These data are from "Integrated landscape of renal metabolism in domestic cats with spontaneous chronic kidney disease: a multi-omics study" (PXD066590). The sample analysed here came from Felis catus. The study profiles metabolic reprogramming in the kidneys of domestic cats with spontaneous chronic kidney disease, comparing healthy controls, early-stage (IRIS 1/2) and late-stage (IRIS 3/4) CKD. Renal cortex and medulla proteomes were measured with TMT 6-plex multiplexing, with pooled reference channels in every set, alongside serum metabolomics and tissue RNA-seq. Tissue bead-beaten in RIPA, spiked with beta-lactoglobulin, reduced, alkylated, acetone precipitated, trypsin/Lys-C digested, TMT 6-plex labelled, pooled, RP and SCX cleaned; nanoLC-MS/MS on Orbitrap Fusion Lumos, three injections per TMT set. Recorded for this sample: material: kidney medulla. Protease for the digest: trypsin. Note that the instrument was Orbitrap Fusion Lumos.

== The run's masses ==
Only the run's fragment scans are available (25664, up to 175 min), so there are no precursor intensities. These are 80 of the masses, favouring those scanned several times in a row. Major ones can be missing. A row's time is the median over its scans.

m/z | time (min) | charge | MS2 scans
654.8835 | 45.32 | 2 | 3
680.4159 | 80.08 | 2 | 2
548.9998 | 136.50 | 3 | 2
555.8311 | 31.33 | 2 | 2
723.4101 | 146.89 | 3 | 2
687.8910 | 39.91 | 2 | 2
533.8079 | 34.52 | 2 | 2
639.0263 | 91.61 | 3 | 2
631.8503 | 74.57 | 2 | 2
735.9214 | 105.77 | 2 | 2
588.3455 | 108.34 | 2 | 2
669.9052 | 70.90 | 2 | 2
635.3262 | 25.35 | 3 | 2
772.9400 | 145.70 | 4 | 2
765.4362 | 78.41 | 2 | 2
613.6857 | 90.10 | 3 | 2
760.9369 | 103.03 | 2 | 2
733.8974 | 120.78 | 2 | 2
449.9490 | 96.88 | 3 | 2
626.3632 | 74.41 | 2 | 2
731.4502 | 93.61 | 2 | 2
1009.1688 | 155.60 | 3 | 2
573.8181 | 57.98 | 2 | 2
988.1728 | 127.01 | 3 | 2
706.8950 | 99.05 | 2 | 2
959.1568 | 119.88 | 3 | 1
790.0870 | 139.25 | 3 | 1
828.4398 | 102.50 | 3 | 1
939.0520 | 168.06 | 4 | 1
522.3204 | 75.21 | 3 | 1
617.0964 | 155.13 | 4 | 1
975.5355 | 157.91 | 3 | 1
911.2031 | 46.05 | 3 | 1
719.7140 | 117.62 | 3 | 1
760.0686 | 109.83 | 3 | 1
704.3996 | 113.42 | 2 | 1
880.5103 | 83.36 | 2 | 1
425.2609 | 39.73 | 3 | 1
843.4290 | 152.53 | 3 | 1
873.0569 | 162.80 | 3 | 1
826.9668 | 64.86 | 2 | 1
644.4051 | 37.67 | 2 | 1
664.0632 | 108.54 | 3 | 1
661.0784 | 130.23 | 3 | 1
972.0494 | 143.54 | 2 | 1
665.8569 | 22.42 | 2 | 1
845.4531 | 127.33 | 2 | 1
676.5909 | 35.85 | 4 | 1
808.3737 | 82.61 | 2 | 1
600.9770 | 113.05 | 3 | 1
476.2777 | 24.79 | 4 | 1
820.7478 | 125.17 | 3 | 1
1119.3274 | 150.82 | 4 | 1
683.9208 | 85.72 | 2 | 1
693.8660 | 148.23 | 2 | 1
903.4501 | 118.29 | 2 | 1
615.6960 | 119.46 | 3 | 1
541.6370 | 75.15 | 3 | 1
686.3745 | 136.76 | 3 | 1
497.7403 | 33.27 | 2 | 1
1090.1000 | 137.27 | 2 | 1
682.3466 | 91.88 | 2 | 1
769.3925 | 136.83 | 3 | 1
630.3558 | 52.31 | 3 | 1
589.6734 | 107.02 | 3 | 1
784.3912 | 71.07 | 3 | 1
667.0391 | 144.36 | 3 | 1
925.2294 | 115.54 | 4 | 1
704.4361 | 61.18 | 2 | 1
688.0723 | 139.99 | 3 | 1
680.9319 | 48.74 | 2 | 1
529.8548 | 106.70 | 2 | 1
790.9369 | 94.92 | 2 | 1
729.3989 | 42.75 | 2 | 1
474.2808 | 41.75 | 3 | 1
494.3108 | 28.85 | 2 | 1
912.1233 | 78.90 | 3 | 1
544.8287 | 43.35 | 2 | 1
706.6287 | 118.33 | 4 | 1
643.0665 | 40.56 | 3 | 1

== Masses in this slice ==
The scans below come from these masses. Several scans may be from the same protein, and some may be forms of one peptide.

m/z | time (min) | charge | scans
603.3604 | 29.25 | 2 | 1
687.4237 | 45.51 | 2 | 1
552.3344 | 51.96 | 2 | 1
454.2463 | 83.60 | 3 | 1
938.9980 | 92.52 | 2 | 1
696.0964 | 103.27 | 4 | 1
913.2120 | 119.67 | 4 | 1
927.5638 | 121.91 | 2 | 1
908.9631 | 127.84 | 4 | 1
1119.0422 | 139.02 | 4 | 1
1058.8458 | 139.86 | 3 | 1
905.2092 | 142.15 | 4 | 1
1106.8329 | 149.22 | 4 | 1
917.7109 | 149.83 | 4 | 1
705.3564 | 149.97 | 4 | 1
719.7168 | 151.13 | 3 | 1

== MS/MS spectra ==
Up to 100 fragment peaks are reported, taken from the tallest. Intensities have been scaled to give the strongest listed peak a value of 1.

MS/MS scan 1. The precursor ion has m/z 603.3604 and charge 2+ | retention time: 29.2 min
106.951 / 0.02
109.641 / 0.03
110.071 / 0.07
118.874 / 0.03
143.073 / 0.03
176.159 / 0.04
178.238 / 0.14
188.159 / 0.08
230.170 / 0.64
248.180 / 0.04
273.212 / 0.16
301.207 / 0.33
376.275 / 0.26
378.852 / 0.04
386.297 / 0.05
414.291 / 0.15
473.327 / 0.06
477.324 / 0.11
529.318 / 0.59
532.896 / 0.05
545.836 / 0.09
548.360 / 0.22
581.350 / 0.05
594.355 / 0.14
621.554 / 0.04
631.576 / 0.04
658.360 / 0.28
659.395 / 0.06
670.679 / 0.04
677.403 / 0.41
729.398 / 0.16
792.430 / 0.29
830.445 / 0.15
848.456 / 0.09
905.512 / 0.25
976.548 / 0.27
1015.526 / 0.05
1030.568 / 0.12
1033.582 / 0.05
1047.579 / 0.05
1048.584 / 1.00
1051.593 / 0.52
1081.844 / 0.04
Suggested sequence: [TMT6plex]-ALDEATK[TMT6plex]
Estimated probability: 99%
Could also be: none
Protein: Medium-chain specific acyl-CoA dehydrogenase, mitochondrial (ALDH1A3, A0ABI7Y1A1)
Matched peaks:
- 230.170: cleaved tag
- 273.212: a1
- 301.207: b1
- 376.275: y1
- 386.297: a2
- 414.291: b2
- 477.324: y2
- 529.318: b3
- 548.360: y3
- 594.355: precursor-H2O 2+
- 658.360: b4
- 659.395: y4-H2O
- 677.403: y4
- 729.398: b5
- 792.430: y5
- 830.445: b6
- 905.512: y6

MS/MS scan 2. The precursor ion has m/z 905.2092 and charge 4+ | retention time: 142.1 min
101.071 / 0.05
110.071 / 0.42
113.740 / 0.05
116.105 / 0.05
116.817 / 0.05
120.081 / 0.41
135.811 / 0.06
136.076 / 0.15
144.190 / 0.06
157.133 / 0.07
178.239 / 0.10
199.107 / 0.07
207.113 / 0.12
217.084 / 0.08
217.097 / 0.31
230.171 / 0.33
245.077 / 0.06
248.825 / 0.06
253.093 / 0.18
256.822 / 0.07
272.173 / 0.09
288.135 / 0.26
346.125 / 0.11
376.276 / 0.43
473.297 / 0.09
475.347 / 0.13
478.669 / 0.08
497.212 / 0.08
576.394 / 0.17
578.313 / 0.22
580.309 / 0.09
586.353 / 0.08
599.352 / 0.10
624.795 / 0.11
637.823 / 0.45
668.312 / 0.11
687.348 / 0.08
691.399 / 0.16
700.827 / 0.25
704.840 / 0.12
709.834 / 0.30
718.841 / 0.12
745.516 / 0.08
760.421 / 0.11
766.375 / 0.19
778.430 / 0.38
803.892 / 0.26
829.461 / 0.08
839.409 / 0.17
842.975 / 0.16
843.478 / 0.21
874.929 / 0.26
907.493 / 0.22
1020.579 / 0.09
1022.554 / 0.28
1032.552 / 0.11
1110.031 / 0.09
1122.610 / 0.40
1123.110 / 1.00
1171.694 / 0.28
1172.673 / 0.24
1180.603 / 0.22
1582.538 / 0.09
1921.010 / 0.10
Suggested sequence: [TMT6plex]-GQFHEYQESTIGAAFLTQTVC[Carbamidomethyl]LDDTTVK[TMT6plex]
Estimated probability: 90%
Could also be: none
Protein: RAB5C, member RAS oncogene family (A0ABI7YHM0)
Matched peaks:
- 101.071: Q immonium
- 110.071: H immonium
- 120.081: F immonium
- 136.076: Y immonium
- 230.171: cleaved tag
- 376.276: y1
- 475.347: y2
- 576.394: y3
- 624.795: b8 2+
- 668.312: b9 2+
- 709.834: b10-H2O 2+
- 718.841: b10 2+
- 766.375: b11-H2O 2+
- 803.892: b12 2+
- 839.409: b13 2+
- 874.929: b14 2+
- 907.493: y6
- 1020.579: y7
- 1180.603: y8

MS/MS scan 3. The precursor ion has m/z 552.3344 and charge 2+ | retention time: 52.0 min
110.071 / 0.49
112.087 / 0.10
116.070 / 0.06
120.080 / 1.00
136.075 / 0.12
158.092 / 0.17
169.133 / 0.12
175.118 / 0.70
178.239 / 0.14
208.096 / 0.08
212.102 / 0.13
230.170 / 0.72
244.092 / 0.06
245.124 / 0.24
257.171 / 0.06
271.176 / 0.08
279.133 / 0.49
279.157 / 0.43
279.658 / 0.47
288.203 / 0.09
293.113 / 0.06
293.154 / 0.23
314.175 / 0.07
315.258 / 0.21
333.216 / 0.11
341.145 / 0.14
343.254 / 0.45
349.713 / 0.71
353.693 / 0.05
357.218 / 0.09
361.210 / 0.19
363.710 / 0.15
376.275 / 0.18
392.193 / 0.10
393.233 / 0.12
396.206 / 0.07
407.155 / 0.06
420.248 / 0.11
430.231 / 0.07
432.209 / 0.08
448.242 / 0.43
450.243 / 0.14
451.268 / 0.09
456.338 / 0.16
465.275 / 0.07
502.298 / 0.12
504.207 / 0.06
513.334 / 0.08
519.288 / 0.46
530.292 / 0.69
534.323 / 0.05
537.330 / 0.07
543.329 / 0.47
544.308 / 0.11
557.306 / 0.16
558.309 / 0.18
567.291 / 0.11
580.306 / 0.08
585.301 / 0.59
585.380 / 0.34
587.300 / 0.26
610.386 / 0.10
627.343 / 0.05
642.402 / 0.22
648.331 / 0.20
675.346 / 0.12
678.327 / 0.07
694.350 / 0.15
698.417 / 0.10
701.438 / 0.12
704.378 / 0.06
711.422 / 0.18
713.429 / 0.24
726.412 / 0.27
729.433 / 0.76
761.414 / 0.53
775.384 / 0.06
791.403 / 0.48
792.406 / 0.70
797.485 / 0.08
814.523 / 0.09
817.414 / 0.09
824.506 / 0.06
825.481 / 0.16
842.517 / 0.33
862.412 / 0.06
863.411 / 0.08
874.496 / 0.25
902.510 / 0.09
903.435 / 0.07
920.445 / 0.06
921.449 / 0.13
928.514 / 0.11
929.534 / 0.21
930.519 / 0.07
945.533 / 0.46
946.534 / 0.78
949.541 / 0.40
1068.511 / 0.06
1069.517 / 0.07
Suggested sequence: [TMT6plex]-LLEGSISR
Estimated probability: 99%
Could also be: none
Protein: Paralemmin-1 (PALM, A0ABI8A3Z7)
Matched peaks:
- 112.087: R-NH3 immonium
- 158.092: y1-NH3
- 175.118: y1
- 230.170: cleaved tag
- 245.124: y2-NH3
- 315.258: a1
- 343.254: b1
- 456.338: b2
- 519.288: y5
- 543.329: precursor-H2O 2+
- 585.380: b3
- 642.402: b4
- 648.331: y6
- 701.438: a5
- 711.422: b5-H2O
- 729.433: b5
- 761.414: y7
- 814.523: a6
- 824.506: b6-H2O
- 842.517: b6

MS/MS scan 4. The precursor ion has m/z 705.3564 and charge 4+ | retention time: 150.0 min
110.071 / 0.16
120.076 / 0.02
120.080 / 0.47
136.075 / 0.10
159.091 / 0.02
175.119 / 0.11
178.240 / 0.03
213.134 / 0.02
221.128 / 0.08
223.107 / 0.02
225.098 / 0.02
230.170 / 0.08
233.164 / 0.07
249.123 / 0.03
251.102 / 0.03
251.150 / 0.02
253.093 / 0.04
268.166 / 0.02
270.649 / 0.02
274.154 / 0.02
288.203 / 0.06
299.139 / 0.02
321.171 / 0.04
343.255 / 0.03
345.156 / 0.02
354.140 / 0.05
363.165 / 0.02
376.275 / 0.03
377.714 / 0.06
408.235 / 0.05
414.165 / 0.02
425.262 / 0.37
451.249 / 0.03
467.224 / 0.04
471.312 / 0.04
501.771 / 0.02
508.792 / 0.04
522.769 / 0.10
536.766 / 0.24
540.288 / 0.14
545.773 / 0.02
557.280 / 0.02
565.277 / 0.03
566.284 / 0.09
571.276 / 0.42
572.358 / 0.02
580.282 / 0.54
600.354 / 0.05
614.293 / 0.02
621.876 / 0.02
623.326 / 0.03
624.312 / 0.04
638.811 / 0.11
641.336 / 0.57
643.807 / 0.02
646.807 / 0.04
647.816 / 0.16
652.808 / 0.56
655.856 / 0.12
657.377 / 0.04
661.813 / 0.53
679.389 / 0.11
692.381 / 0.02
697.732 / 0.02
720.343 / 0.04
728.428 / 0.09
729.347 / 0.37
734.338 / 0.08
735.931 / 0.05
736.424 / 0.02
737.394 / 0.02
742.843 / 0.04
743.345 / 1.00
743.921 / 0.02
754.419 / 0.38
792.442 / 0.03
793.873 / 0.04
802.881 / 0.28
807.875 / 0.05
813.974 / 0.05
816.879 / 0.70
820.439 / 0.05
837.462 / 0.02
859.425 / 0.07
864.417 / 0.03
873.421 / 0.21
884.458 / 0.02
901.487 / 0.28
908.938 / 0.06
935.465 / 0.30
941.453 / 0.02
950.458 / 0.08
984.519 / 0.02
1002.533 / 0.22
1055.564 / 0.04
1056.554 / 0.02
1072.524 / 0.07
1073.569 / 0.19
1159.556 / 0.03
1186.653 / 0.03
Suggested sequence: [TMT6plex]-LQEGYDHSYYFIATFITDHIR
Estimated probability: 99%
Could also be: none
Protein: S-formylglutathione hydrolase (ESD, A0ABI7ZFB1)
Matched peaks:
- 110.071: H immonium
- 120.080: F immonium
- 136.075: Y immonium
- 175.119: y1
- 213.134: y3 2+
- 221.128: int TF-CO
- 223.107: int SY-CO
- 225.098: int HS
- 230.170: cleaved tag
- 249.123: int TF
- 251.102: int SY
- 251.150: int HI
- 253.093: int DH
- 270.649: y4 2+
- 288.203: y2
- 321.171: y5 2+
- 343.255: b1
- 354.140: int TDH
- 377.714: y6 2+
- 408.235: y3-NH3
- 414.165: int SYY
- 425.262: y3
- 451.249: y7 2+
- 467.224: int ITDH
- 471.312: b2
- 501.771: y8 2+
- 536.766: b7 2+
- 540.288: y4
- 571.276: b8-H2O 2+
- 572.358: a3
- 580.282: b8 2+
- 600.354: b3
- 623.326: y5-H2O
- 624.312: y5-NH3
- 641.336: y5
- 652.808: b9-H2O 2+
- 657.377: b4
- 661.813: b9 2+
- 734.338: b10-H2O 2+
- 737.394: y6-NH3
- 743.345: b10 2+
- 754.419: y6
- 792.442: a5
- 807.875: b11-H2O 2+
- 816.879: b11 2+
- 820.439: b5
- 864.417: b12-H2O 2+
- 873.421: b12 2+
- 884.458: y7-NH3
- 901.487: y7
- 908.938: b13 2+
- 935.465: b6
- 950.458: b14-H2O 2+
- 984.519: y8-H2O
- 1002.533: y8
- 1055.564: y9-H2O
- 1056.554: y9-NH3
- 1072.524: b7
- 1073.569: y9
- 1159.556: b8
- 1186.653: y10

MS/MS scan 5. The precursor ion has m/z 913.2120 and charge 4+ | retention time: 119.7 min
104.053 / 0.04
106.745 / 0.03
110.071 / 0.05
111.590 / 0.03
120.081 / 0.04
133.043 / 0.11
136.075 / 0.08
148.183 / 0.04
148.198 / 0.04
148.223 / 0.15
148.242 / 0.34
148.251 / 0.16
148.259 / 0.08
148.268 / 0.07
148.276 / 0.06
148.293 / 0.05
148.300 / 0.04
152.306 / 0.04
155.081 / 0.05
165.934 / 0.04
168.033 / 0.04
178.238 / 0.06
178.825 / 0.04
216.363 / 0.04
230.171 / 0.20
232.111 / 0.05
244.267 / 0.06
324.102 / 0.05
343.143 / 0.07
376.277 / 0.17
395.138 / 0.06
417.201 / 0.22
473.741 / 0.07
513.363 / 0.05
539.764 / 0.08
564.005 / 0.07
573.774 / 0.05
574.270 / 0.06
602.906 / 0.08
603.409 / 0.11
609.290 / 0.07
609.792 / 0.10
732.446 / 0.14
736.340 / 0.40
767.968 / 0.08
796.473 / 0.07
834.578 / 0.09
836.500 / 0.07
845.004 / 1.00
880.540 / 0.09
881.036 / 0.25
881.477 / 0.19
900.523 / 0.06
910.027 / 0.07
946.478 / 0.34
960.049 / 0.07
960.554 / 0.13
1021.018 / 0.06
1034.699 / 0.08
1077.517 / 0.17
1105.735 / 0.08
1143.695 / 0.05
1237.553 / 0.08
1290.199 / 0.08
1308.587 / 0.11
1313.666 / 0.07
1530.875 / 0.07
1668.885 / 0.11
Suggested sequence: [TMT6plex]-M[Oxidation]TEEPLMC[Carbamidomethyl]AYC[Carbamidomethyl]VTEPGAGSDVASIK[TMT6plex]TK[TMT6plex] selected as M+1
Estimated probability: 99%
Could also be: none
Protein: Medium-chain specific acyl-CoA dehydrogenase, mitochondrial (ALDH1A3, A0ABI7Y1A1)
Matched peaks:
- 104.053: M immonium
- 133.043: C(cam) immonium
- 136.075: Y immonium
- 155.081: int PG
- 230.171: cleaved tag
- 324.102: int YC[Carbamidomethyl]
- 376.277: y1
- 395.138: int C[Carbamidomethyl]AY
- 602.906: y7 2+
- 603.409: y7 2+ isotope
- 732.446: y10 2+
- 736.340: b4
- 767.968: y11 2+
- 796.473: y12 2+
- 834.578: y3
- 845.004: y13 2+
- 900.523: y14-H2O 2+
- 946.478: b6
- 960.049: y15 2+
- 960.554: y15 2+ isotope
- 1034.699: y5
- 1077.517: b7
- 1105.735: y6
- 1237.553: b8
- 1308.587: b9

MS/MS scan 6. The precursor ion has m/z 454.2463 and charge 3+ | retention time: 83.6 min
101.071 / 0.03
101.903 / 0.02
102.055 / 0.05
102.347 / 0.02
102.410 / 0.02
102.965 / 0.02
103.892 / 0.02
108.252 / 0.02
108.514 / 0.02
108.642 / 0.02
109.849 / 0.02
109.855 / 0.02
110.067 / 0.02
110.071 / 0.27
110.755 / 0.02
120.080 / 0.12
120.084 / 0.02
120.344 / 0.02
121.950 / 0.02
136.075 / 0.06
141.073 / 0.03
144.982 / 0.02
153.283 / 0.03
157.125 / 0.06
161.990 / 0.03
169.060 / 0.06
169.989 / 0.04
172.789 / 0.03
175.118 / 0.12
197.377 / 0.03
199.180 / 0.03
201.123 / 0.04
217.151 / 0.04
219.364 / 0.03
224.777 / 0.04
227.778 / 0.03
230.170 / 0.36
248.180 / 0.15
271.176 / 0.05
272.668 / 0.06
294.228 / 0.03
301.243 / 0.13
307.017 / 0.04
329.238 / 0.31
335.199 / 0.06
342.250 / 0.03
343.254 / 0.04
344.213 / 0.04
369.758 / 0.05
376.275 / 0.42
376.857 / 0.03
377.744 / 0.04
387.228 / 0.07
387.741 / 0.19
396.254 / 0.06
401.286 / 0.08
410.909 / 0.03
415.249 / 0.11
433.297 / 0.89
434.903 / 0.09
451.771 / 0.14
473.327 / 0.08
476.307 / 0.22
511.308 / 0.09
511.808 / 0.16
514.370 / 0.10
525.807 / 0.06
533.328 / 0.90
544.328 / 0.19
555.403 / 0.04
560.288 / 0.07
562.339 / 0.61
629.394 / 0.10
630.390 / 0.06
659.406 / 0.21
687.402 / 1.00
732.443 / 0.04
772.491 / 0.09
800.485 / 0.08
Suggested sequence: not identified

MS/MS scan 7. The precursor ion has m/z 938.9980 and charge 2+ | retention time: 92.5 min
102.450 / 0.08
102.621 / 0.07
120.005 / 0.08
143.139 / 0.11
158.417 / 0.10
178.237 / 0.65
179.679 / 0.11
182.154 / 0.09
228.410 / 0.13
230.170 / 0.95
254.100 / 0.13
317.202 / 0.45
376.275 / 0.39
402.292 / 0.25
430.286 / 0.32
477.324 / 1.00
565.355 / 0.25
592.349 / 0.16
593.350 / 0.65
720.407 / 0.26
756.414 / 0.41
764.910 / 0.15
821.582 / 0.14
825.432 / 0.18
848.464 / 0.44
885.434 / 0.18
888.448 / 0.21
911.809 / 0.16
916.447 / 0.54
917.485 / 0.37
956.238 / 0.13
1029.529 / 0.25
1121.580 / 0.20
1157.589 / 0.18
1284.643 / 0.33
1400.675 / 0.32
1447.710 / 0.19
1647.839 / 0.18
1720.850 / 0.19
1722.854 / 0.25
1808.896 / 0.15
Suggested sequence: [TMT6plex]-SLYYC[Carbamidomethyl]IQQDTK[TMT6plex]
Estimated probability: 99%
Could also be: none
Protein: Annexin (ANXA2, A0ABI8A2I2)
Matched peaks:
- 230.170: cleaved tag
- 317.202: b1
- 376.275: y1
- 402.292: a2
- 430.286: b2
- 477.324: y2
- 565.355: a3
- 592.349: y3
- 593.350: b3
- 720.407: y4
- 756.414: b4
- 848.464: y5
- 888.448: a5
- 916.447: b5
- 1029.529: b6
- 1121.580: y7
- 1157.589: b7
- 1284.643: y8
- 1400.675: b9
- 1447.710: y9

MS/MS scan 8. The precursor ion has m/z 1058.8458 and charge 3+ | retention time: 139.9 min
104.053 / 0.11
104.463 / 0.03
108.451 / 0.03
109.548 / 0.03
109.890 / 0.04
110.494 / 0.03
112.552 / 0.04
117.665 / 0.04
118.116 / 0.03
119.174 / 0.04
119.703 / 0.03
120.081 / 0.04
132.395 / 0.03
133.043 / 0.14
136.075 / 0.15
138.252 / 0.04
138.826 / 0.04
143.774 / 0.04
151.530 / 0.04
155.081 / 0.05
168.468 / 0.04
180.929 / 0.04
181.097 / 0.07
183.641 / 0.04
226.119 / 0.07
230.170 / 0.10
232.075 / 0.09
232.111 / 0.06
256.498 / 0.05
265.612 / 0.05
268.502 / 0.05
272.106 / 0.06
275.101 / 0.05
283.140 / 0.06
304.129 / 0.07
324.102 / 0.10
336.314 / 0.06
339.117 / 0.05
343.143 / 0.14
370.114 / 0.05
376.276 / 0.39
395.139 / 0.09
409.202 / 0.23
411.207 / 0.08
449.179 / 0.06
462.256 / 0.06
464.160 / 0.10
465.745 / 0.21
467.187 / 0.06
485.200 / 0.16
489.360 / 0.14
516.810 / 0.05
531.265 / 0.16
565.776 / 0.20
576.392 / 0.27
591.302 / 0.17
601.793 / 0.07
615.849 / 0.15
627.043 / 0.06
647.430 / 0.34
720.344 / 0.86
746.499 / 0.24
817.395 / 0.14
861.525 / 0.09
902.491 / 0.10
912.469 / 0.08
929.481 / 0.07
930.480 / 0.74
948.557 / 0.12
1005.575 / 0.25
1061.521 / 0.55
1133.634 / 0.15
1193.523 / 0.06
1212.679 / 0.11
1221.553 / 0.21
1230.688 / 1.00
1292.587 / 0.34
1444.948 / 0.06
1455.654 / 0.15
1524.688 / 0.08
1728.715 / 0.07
Suggested sequence: [TMT6plex]-MTEEPLMC[Carbamidomethyl]AYC[Carbamidomethyl]VTEPGAGSDVASIK[TMT6plex]
Estimated probability: 99%
Could also be: none
Protein: Medium-chain specific acyl-CoA dehydrogenase, mitochondrial (ALDH1A3, A0ABI7Y1A1)
Matched peaks:
- 104.053: M immonium
- 133.043: C(cam) immonium
- 136.075: Y immonium
- 155.081: int PG
- 226.119: int PGA
- 230.170: cleaved tag
- 232.075: int C[Carbamidomethyl]A
- 283.140: int PGAG
- 324.102: int YC[Carbamidomethyl]
- 376.276: y1
- 395.139: int C[Carbamidomethyl]AY
- 462.256: b2
- 485.200: int PGAGSD
- 489.360: y2
- 576.392: y3
- 591.302: b3
- 615.849: y11 2+
- 647.430: y4
- 720.344: b4
- 746.499: y5
- 817.395: b5
- 861.525: y6
- 902.491: a6
- 912.469: b6-H2O
- 930.480: b6
- 948.557: y7
- 1005.575: y8
- 1061.521: b7
- 1133.634: y10
- 1212.679: y11-H2O
- 1221.553: b8
- 1230.688: y11
- 1292.587: b9
- 1455.654: b10

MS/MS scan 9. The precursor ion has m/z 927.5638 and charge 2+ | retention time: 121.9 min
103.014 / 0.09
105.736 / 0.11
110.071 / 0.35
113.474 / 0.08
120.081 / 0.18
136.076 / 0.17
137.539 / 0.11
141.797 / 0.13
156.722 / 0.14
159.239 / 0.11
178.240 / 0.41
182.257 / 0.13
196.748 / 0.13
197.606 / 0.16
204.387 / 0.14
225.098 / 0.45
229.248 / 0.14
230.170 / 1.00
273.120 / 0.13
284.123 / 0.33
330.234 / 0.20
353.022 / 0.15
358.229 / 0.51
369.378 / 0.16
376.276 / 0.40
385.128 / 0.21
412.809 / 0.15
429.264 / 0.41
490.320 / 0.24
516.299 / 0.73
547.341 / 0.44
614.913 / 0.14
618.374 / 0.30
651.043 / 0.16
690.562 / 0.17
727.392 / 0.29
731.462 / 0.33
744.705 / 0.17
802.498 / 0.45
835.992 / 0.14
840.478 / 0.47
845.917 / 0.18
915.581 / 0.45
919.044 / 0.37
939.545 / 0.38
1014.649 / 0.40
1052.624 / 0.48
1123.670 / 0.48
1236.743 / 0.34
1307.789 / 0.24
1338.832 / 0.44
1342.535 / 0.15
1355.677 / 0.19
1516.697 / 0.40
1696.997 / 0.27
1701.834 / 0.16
Suggested sequence: [TMT6plex]-QASPNIVIALAGNK[TMT6plex]
Estimated probability: 99%
Could also be: none
Protein: RAB5C, member RAS oncogene family (A0ABI7YHM0)
Matched peaks:
- 230.170: cleaved tag
- 330.234: a1
- 358.229: b1
- 376.276: y1
- 429.264: b2
- 490.320: y2
- 516.299: b3
- 547.341: y3
- 618.374: y4
- 727.392: b5
- 731.462: y5
- 802.498: y6
- 840.478: b6
- 915.581: y7
- 919.044: precursor-NH3 2+
- 939.545: b7
- 1014.649: y8
- 1052.624: b8
- 1123.670: b9
- 1236.743: b10
- 1307.789: b11
- 1338.832: y11

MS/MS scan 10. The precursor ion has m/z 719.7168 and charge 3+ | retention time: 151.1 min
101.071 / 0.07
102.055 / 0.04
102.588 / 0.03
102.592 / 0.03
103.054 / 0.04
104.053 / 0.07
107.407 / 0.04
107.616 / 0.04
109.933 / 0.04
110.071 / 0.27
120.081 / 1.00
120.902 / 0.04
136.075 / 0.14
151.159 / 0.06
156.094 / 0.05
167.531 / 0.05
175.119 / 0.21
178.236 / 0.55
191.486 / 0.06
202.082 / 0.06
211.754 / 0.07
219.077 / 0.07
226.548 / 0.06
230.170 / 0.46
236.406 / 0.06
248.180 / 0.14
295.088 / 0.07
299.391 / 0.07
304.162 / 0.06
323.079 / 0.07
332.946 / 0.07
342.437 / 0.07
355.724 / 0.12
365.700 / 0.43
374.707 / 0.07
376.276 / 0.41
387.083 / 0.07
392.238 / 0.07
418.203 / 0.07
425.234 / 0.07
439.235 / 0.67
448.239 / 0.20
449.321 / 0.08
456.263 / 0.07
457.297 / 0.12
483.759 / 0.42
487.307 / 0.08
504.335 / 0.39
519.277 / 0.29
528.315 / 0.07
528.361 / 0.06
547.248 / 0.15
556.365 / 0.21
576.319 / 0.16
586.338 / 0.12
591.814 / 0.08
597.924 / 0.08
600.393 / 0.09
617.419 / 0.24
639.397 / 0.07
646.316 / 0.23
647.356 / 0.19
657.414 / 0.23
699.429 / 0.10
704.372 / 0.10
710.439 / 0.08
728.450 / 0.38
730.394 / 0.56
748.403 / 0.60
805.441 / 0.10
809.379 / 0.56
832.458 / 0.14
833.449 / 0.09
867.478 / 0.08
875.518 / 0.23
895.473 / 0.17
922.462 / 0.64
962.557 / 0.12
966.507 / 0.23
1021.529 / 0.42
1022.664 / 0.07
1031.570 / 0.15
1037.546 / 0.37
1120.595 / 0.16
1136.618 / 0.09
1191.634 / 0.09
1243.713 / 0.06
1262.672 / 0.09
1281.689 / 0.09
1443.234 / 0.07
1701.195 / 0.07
Suggested sequence: [TMT6plex]-GSTTATFAAVVLYVENER
Estimated probability: 99%
Could also be: none
Protein: Glucose-6-phosphate 1-dehydrogenase (G6PD, A0ABI7VT50)
Matched peaks:
- 102.055: E immonium
- 120.081: F immonium
- 136.075: Y immonium
- 175.119: y1
- 230.170: cleaved tag
- 304.162: y2
- 418.203: y3
- 547.248: y4
- 576.319: b4
- 646.316: y5
- 647.356: b5
- 730.394: b6-H2O
- 748.403: b6
- 809.379: y6
- 867.478: a7
- 895.473: b7
- 922.462: y7
- 966.507: b8
- 1021.529: y8
- 1037.546: b9
- 1120.595: y9
- 1136.618: b10
- 1191.634: y10
- 1262.672: y11

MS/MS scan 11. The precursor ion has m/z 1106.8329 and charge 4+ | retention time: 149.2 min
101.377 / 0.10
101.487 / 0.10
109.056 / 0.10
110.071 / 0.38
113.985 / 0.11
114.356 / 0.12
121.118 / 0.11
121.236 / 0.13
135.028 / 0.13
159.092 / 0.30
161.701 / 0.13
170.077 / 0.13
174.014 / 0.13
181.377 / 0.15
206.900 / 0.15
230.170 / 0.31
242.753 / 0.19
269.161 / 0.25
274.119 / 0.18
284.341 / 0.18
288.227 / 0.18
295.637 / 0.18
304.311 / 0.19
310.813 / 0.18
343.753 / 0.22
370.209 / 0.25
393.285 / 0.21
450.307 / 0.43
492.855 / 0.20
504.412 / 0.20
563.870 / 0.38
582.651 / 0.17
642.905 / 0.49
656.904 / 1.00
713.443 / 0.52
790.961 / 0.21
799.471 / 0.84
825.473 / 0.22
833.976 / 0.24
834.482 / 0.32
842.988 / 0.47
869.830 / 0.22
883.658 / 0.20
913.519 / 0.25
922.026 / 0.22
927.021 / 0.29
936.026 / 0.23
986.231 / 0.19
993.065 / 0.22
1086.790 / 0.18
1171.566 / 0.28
Suggested sequence: [TMT6plex]-K[TMT6plex]VVNLNGELGDSWIVPLDNLTK[TMT6plex]DDLDEEEDTHL selected as M+1
Estimated probability: 80%
Could also be: [TMT6plex]-K[TMT6plex]VVNLNGELGDSWIVPLDN[Deamidated]LTK[TMT6plex]DDLDEEEDTHL, probability 10%
Protein: Podocalyxin (PODXL, A0ABI7WQR9)
Matched peaks (best match):
- 110.071: H immonium
- 159.092: W immonium
- 230.170: cleaved tag
- 269.161: y2
- 274.119: int SW
- 343.753: b2 2+
- 370.209: y3
- 393.285: b3 2+
- 450.307: b4 2+
- 563.870: b6 2+
- 656.904: b8 2+
- 713.443: b9 2+
- 790.961: b11-NH3 2+
- 799.471: b11 2+
- 833.976: b12-H2O 2+
- 834.482: b12-H2O 2+ isotope
- 842.988: b12 2+
- 927.021: b13-H2O 2+
- 936.026: b13 2+

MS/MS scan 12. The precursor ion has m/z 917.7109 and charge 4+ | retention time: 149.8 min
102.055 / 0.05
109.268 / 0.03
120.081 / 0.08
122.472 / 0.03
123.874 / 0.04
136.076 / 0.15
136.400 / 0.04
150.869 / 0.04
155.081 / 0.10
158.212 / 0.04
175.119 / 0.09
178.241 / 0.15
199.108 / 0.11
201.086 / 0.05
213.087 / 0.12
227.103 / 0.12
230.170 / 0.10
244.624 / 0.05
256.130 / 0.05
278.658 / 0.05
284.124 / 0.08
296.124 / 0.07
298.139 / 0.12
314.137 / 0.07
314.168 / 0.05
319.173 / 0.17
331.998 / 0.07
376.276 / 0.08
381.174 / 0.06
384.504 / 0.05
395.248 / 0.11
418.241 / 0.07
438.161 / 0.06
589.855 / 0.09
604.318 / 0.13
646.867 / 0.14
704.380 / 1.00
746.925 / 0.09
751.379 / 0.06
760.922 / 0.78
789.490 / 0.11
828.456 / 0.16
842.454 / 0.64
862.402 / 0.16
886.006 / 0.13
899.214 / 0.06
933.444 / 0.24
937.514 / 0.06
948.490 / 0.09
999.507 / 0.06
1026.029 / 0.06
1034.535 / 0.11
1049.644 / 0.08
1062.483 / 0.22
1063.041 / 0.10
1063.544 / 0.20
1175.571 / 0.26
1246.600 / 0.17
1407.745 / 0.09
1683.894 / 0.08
Suggested sequence: [TMT6plex]-K[TMT6plex]SDLFQDDLYPDTAGPEAALEAEEWVSGR
Estimated probability: 99%
Could also be: none
Protein: Coronin (CORO1B, A0ABI8A6A9)
Matched peaks:
- 102.055: E immonium
- 120.081: F immonium
- 136.076: Y immonium
- 155.081: int GP
- 175.119: y1
- 199.108: int PE-CO
- 201.086: int EA
- 213.087: int PD
- 227.103: int PE
- 230.170: cleaved tag
- 284.124: int GPE
- 296.124: int PDT-H2O
- 298.139: int PEA
- 314.137: int PDT
- 319.173: y3
- 395.248: b3 2+
- 418.241: y4
- 604.318: y5
- 646.867: b7 2+
- 704.380: b8 2+
- 760.922: b9 2+
- 789.490: b3
- 842.454: b10 2+
- 862.402: y7
- 933.444: y8
- 948.490: b12 2+
- 1026.029: b14-NH3 2+
- 1034.535: b14 2+
- 1049.644: b5
- 1062.483: y9
- 1063.041: b15 2+
- 1063.544: b15 2+ isotope
- 1175.571: y10
- 1246.600: y11
- 1407.745: b8
- 1683.894: b10

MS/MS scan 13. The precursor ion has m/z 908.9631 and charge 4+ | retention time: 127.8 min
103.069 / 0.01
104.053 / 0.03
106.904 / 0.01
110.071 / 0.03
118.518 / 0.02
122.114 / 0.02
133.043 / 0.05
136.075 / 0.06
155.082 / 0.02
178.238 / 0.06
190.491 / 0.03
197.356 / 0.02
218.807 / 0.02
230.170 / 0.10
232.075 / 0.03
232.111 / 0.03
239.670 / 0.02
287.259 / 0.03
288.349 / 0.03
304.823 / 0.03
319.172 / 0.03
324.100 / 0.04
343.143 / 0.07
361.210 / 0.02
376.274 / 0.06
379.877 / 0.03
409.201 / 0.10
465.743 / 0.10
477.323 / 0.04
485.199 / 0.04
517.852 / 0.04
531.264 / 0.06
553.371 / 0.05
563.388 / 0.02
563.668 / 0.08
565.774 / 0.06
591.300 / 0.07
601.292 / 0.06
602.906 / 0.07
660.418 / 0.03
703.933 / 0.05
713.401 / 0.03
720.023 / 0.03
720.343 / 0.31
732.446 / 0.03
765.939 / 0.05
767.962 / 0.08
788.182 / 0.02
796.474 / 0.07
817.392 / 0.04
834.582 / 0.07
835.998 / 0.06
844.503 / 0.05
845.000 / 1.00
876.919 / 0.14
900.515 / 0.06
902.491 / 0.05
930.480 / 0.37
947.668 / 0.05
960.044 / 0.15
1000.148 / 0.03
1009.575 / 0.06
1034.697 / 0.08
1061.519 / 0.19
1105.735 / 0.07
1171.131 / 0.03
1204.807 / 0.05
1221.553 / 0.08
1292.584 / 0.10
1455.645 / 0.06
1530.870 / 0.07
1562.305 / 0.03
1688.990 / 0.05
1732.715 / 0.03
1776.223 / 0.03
Against scan 8, the neutral mass is about 458.31 Da heavier. Shared peaks include that scan's b4, b5, b6, b7, b8, b9, b10 and y1. Shifted by that mass: scan 8's y2 to 947.668 (y4 here), y3 to 1034.697 (y5 here), y4 to 1105.735 (y6 here), y5 to 1204.807 (y7 here), y11 to 1688.990 (y13 here).
Suggested sequence: [TMT6plex]-MTEEPLMC[Carbamidomethyl]AYC[Carbamidomethyl]VTEPGAGSDVASIK[TMT6plex]TK[TMT6plex]
Estimated probability: 99%
Could also be: none
Protein: Medium-chain specific acyl-CoA dehydrogenase, mitochondrial (ALDH1A3, A0ABI7Y1A1)
Matched peaks:
- 104.053: M immonium
- 133.043: C(cam) immonium
- 136.075: Y immonium
- 155.082: int PG
- 230.170: cleaved tag
- 232.075: int C[Carbamidomethyl]A
- 324.100: int YC[Carbamidomethyl]
- 361.210: b1
- 376.274: y1
- 477.323: y2
- 485.199: int PGAGSD
- 517.852: y5 2+
- 553.371: y6 2+
- 563.668: y13 3+
- 591.300: b3
- 602.906: y7 2+
- 660.418: y8 2+
- 703.933: y9 2+
- 720.343: b4
- 732.446: y10 2+
- 767.962: y11 2+
- 796.474: y12 2+
- 817.392: b5
- 834.582: y3
- 835.998: y13-H2O 2+
- 845.000: y13 2+
- 900.515: y14-H2O 2+
- 902.491: a6
- 930.480: b6
- 947.668: y4
- 960.044: y15 2+
- 1009.575: y16 2+
- 1034.697: y5
- 1061.519: b7
- 1105.735: y6
- 1171.131: y18 2+
- 1204.807: y7
- 1221.553: b8
- 1292.584: b9
- 1455.645: b10
- 1688.990: y13

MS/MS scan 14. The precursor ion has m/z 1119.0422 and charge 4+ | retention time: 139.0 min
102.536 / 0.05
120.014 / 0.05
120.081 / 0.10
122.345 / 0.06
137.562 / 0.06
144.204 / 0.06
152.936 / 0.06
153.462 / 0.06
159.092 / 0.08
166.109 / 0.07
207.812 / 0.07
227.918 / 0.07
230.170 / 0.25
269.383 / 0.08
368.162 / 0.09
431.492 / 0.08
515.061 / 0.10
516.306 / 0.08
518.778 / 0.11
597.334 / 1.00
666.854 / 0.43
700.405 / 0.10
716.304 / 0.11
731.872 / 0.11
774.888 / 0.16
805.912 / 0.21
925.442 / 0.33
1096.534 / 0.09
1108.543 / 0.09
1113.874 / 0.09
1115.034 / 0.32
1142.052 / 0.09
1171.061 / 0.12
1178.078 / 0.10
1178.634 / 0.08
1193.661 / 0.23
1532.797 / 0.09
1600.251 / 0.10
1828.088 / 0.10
Suggested sequence: [TMT6plex]-GC[Carbamidomethyl]NIK[TMT6plex]GEDESWDFGTGAGFYVDATEDPWK[TMT6plex]TNYR
Estimated probability: 60%
Could also be: none
Protein: S-formylglutathione hydrolase (ESD, A0ABI7ZFB1), if the peptide is right
Matched peaks:
- 120.081: F immonium
- 159.092: W immonium
- 230.170: cleaved tag
- 368.162: int GFY
- 516.306: b5 2+
- 597.334: y7 2+
- 666.854: b8 2+
- 774.888: b10 2+
- 925.442: b12 2+
- 1193.661: y7

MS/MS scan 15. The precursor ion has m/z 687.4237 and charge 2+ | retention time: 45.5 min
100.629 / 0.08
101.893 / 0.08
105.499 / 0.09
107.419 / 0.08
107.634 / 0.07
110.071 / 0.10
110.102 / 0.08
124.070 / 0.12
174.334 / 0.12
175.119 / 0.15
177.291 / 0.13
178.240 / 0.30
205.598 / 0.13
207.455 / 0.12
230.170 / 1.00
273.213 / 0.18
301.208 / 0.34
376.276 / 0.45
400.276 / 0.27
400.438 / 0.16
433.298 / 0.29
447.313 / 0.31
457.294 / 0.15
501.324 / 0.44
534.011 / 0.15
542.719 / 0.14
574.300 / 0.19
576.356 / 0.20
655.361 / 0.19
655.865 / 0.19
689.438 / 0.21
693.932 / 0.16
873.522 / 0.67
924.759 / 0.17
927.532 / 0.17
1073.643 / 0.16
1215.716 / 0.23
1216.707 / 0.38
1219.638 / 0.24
Suggested sequence: [TMT6plex]-AVTPSIEAK[TMT6plex]
Estimated probability: 99%
Could also be: none
Protein: Sm domain-containing protein (ATXN2, A0ABI8ABW1)
Matched peaks:
- 230.170: cleaved tag
- 273.213: a1
- 301.208: b1
- 376.276: y1
- 400.276: b2
- 447.313: y2
- 501.324: b3
- 576.356: y3
- 689.438: y4
- 873.522: y6
- 927.532: b7
- 1073.643: y8

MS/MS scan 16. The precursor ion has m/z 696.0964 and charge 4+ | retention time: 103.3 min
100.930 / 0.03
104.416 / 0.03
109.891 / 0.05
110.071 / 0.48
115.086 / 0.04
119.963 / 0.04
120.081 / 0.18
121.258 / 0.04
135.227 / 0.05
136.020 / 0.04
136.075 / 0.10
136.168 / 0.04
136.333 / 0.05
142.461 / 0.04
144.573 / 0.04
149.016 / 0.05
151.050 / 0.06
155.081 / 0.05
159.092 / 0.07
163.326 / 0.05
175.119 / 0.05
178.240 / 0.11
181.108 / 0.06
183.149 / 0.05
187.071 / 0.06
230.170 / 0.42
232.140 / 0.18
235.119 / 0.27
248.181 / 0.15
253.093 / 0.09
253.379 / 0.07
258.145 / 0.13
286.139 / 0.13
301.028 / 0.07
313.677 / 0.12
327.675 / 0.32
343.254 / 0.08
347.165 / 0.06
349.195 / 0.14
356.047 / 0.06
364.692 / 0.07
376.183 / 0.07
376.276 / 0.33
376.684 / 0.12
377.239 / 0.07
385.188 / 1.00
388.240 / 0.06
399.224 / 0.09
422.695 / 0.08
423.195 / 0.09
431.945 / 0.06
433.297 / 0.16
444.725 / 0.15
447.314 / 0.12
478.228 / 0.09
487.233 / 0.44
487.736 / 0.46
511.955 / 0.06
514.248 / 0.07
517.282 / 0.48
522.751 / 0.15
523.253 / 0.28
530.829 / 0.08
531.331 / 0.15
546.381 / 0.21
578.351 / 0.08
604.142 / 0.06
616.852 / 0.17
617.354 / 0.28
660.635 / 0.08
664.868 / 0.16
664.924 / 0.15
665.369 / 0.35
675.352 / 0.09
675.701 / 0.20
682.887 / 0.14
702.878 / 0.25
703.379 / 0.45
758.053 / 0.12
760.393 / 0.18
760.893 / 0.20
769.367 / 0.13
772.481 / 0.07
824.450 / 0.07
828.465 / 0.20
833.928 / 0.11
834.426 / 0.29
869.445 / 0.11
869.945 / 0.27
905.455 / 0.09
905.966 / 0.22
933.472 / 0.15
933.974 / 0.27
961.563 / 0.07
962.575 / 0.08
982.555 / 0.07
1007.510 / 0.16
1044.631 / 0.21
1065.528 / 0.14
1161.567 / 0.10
Suggested sequence: [TMT6plex]-TGEHDFGAAFDGDGDRNMILGK[TMT6plex]
Estimated probability: 99%
Could also be: none
Protein: Phosphoglucomutase-1 (PGM1, A0ABI7YCI6)
Matched peaks:
- 110.071: H immonium
- 120.081: F immonium
- 230.170: cleaved tag
- 327.675: b4 2+
- 376.183: b5-H2O 2+
- 376.276: y1
- 385.188: b5 2+
- 388.240: b2
- 433.297: y2
- 478.228: b7-H2O 2+
- 487.233: b7 2+
- 487.736: b7 2+ isotope
- 517.282: b3
- 522.751: b8 2+
- 530.829: y7 2+
- 546.381: y3
- 616.852: y9 2+
- 702.878: y11 2+
- 760.393: y12 2+
- 760.893: y12 2+ isotope
- 769.367: b5
- 833.928: y13 2+
- 869.445: y14 2+
- 933.472: y16 2+
- 933.974: y16 2+ isotope

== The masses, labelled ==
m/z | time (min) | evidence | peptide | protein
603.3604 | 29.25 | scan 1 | [TMT6plex]-ALDEATK[TMT6plex] | ALDH1A3
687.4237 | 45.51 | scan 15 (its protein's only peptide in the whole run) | [TMT6plex]-AVTPSIEAK[TMT6plex] | ATXN2 (rests on one peptide)
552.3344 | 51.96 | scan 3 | [TMT6plex]-LLEGSISR | PALM
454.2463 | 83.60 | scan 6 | unknown | -
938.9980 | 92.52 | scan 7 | [TMT6plex]-SLYYC[Carbamidomethyl]IQQDTK[TMT6plex] | ANXA2
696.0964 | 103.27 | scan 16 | [TMT6plex]-TGEHDFGAAFDGDGDRNMILGK[TMT6plex] | PGM1
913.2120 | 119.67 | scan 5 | [TMT6plex]-M[Oxidation]TEEPLMC[Carbamidomethyl]AYC[Carbamidomethyl]VTEPGAGSDVASIK[TMT6plex]TK[TMT6plex] selected as M+1 | ALDH1A3
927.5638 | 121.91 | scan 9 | [TMT6plex]-QASPNIVIALAGNK[TMT6plex] | RAB5C, member RAS oncogene family (A0ABI7YHM0)
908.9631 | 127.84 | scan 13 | [TMT6plex]-MTEEPLMC[Carbamidomethyl]AYC[Carbamidomethyl]VTEPGAGSDVASIK[TMT6plex]TK[TMT6plex] | ALDH1A3
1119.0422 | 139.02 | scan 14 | [TMT6plex]-GC[Carbamidomethyl]NIK[TMT6plex]GEDESWDFGTGAGFYVDATEDPWK[TMT6plex]TNYR (uncertain) | ESD, if the peptide is right
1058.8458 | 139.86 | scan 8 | [TMT6plex]-MTEEPLMC[Carbamidomethyl]AYC[Carbamidomethyl]VTEPGAGSDVASIK[TMT6plex] | ALDH1A3
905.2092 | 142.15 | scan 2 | [TMT6plex]-GQFHEYQESTIGAAFLTQTVC[Carbamidomethyl]LDDTTVK[TMT6plex] | RAB5C, member RAS oncogene family (A0ABI7YHM0)
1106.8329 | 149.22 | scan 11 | [TMT6plex]-K[TMT6plex]VVNLNGELGDSWIVPLDNLTK[TMT6plex]DDLDEEEDTHL selected as M+1 (uncertain) | PODXL
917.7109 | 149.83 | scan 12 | [TMT6plex]-K[TMT6plex]SDLFQDDLYPDTAGPEAALEAEEWVSGR | CORO1B
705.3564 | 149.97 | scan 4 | [TMT6plex]-LQEGYDHSYYFIATFITDHIR | ESD
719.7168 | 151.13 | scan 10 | [TMT6plex]-GSTTATFAAVVLYVENER | G6PD

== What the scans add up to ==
- Scans 1, 5, 8 and 13: 3 peptides of Medium-chain specific acyl-CoA dehydrogenase, mitochondrial (ALDH1A3, A0ABI7Y1A1). These scans cover residues 209-235 and 355-361 of its 481 residues.
- Scans 2 and 9: 2 peptides of RAB5C, member RAS oncogene family (A0ABI7YHM0). These scans cover residues 44-71 and 122-135 of its 204 residues.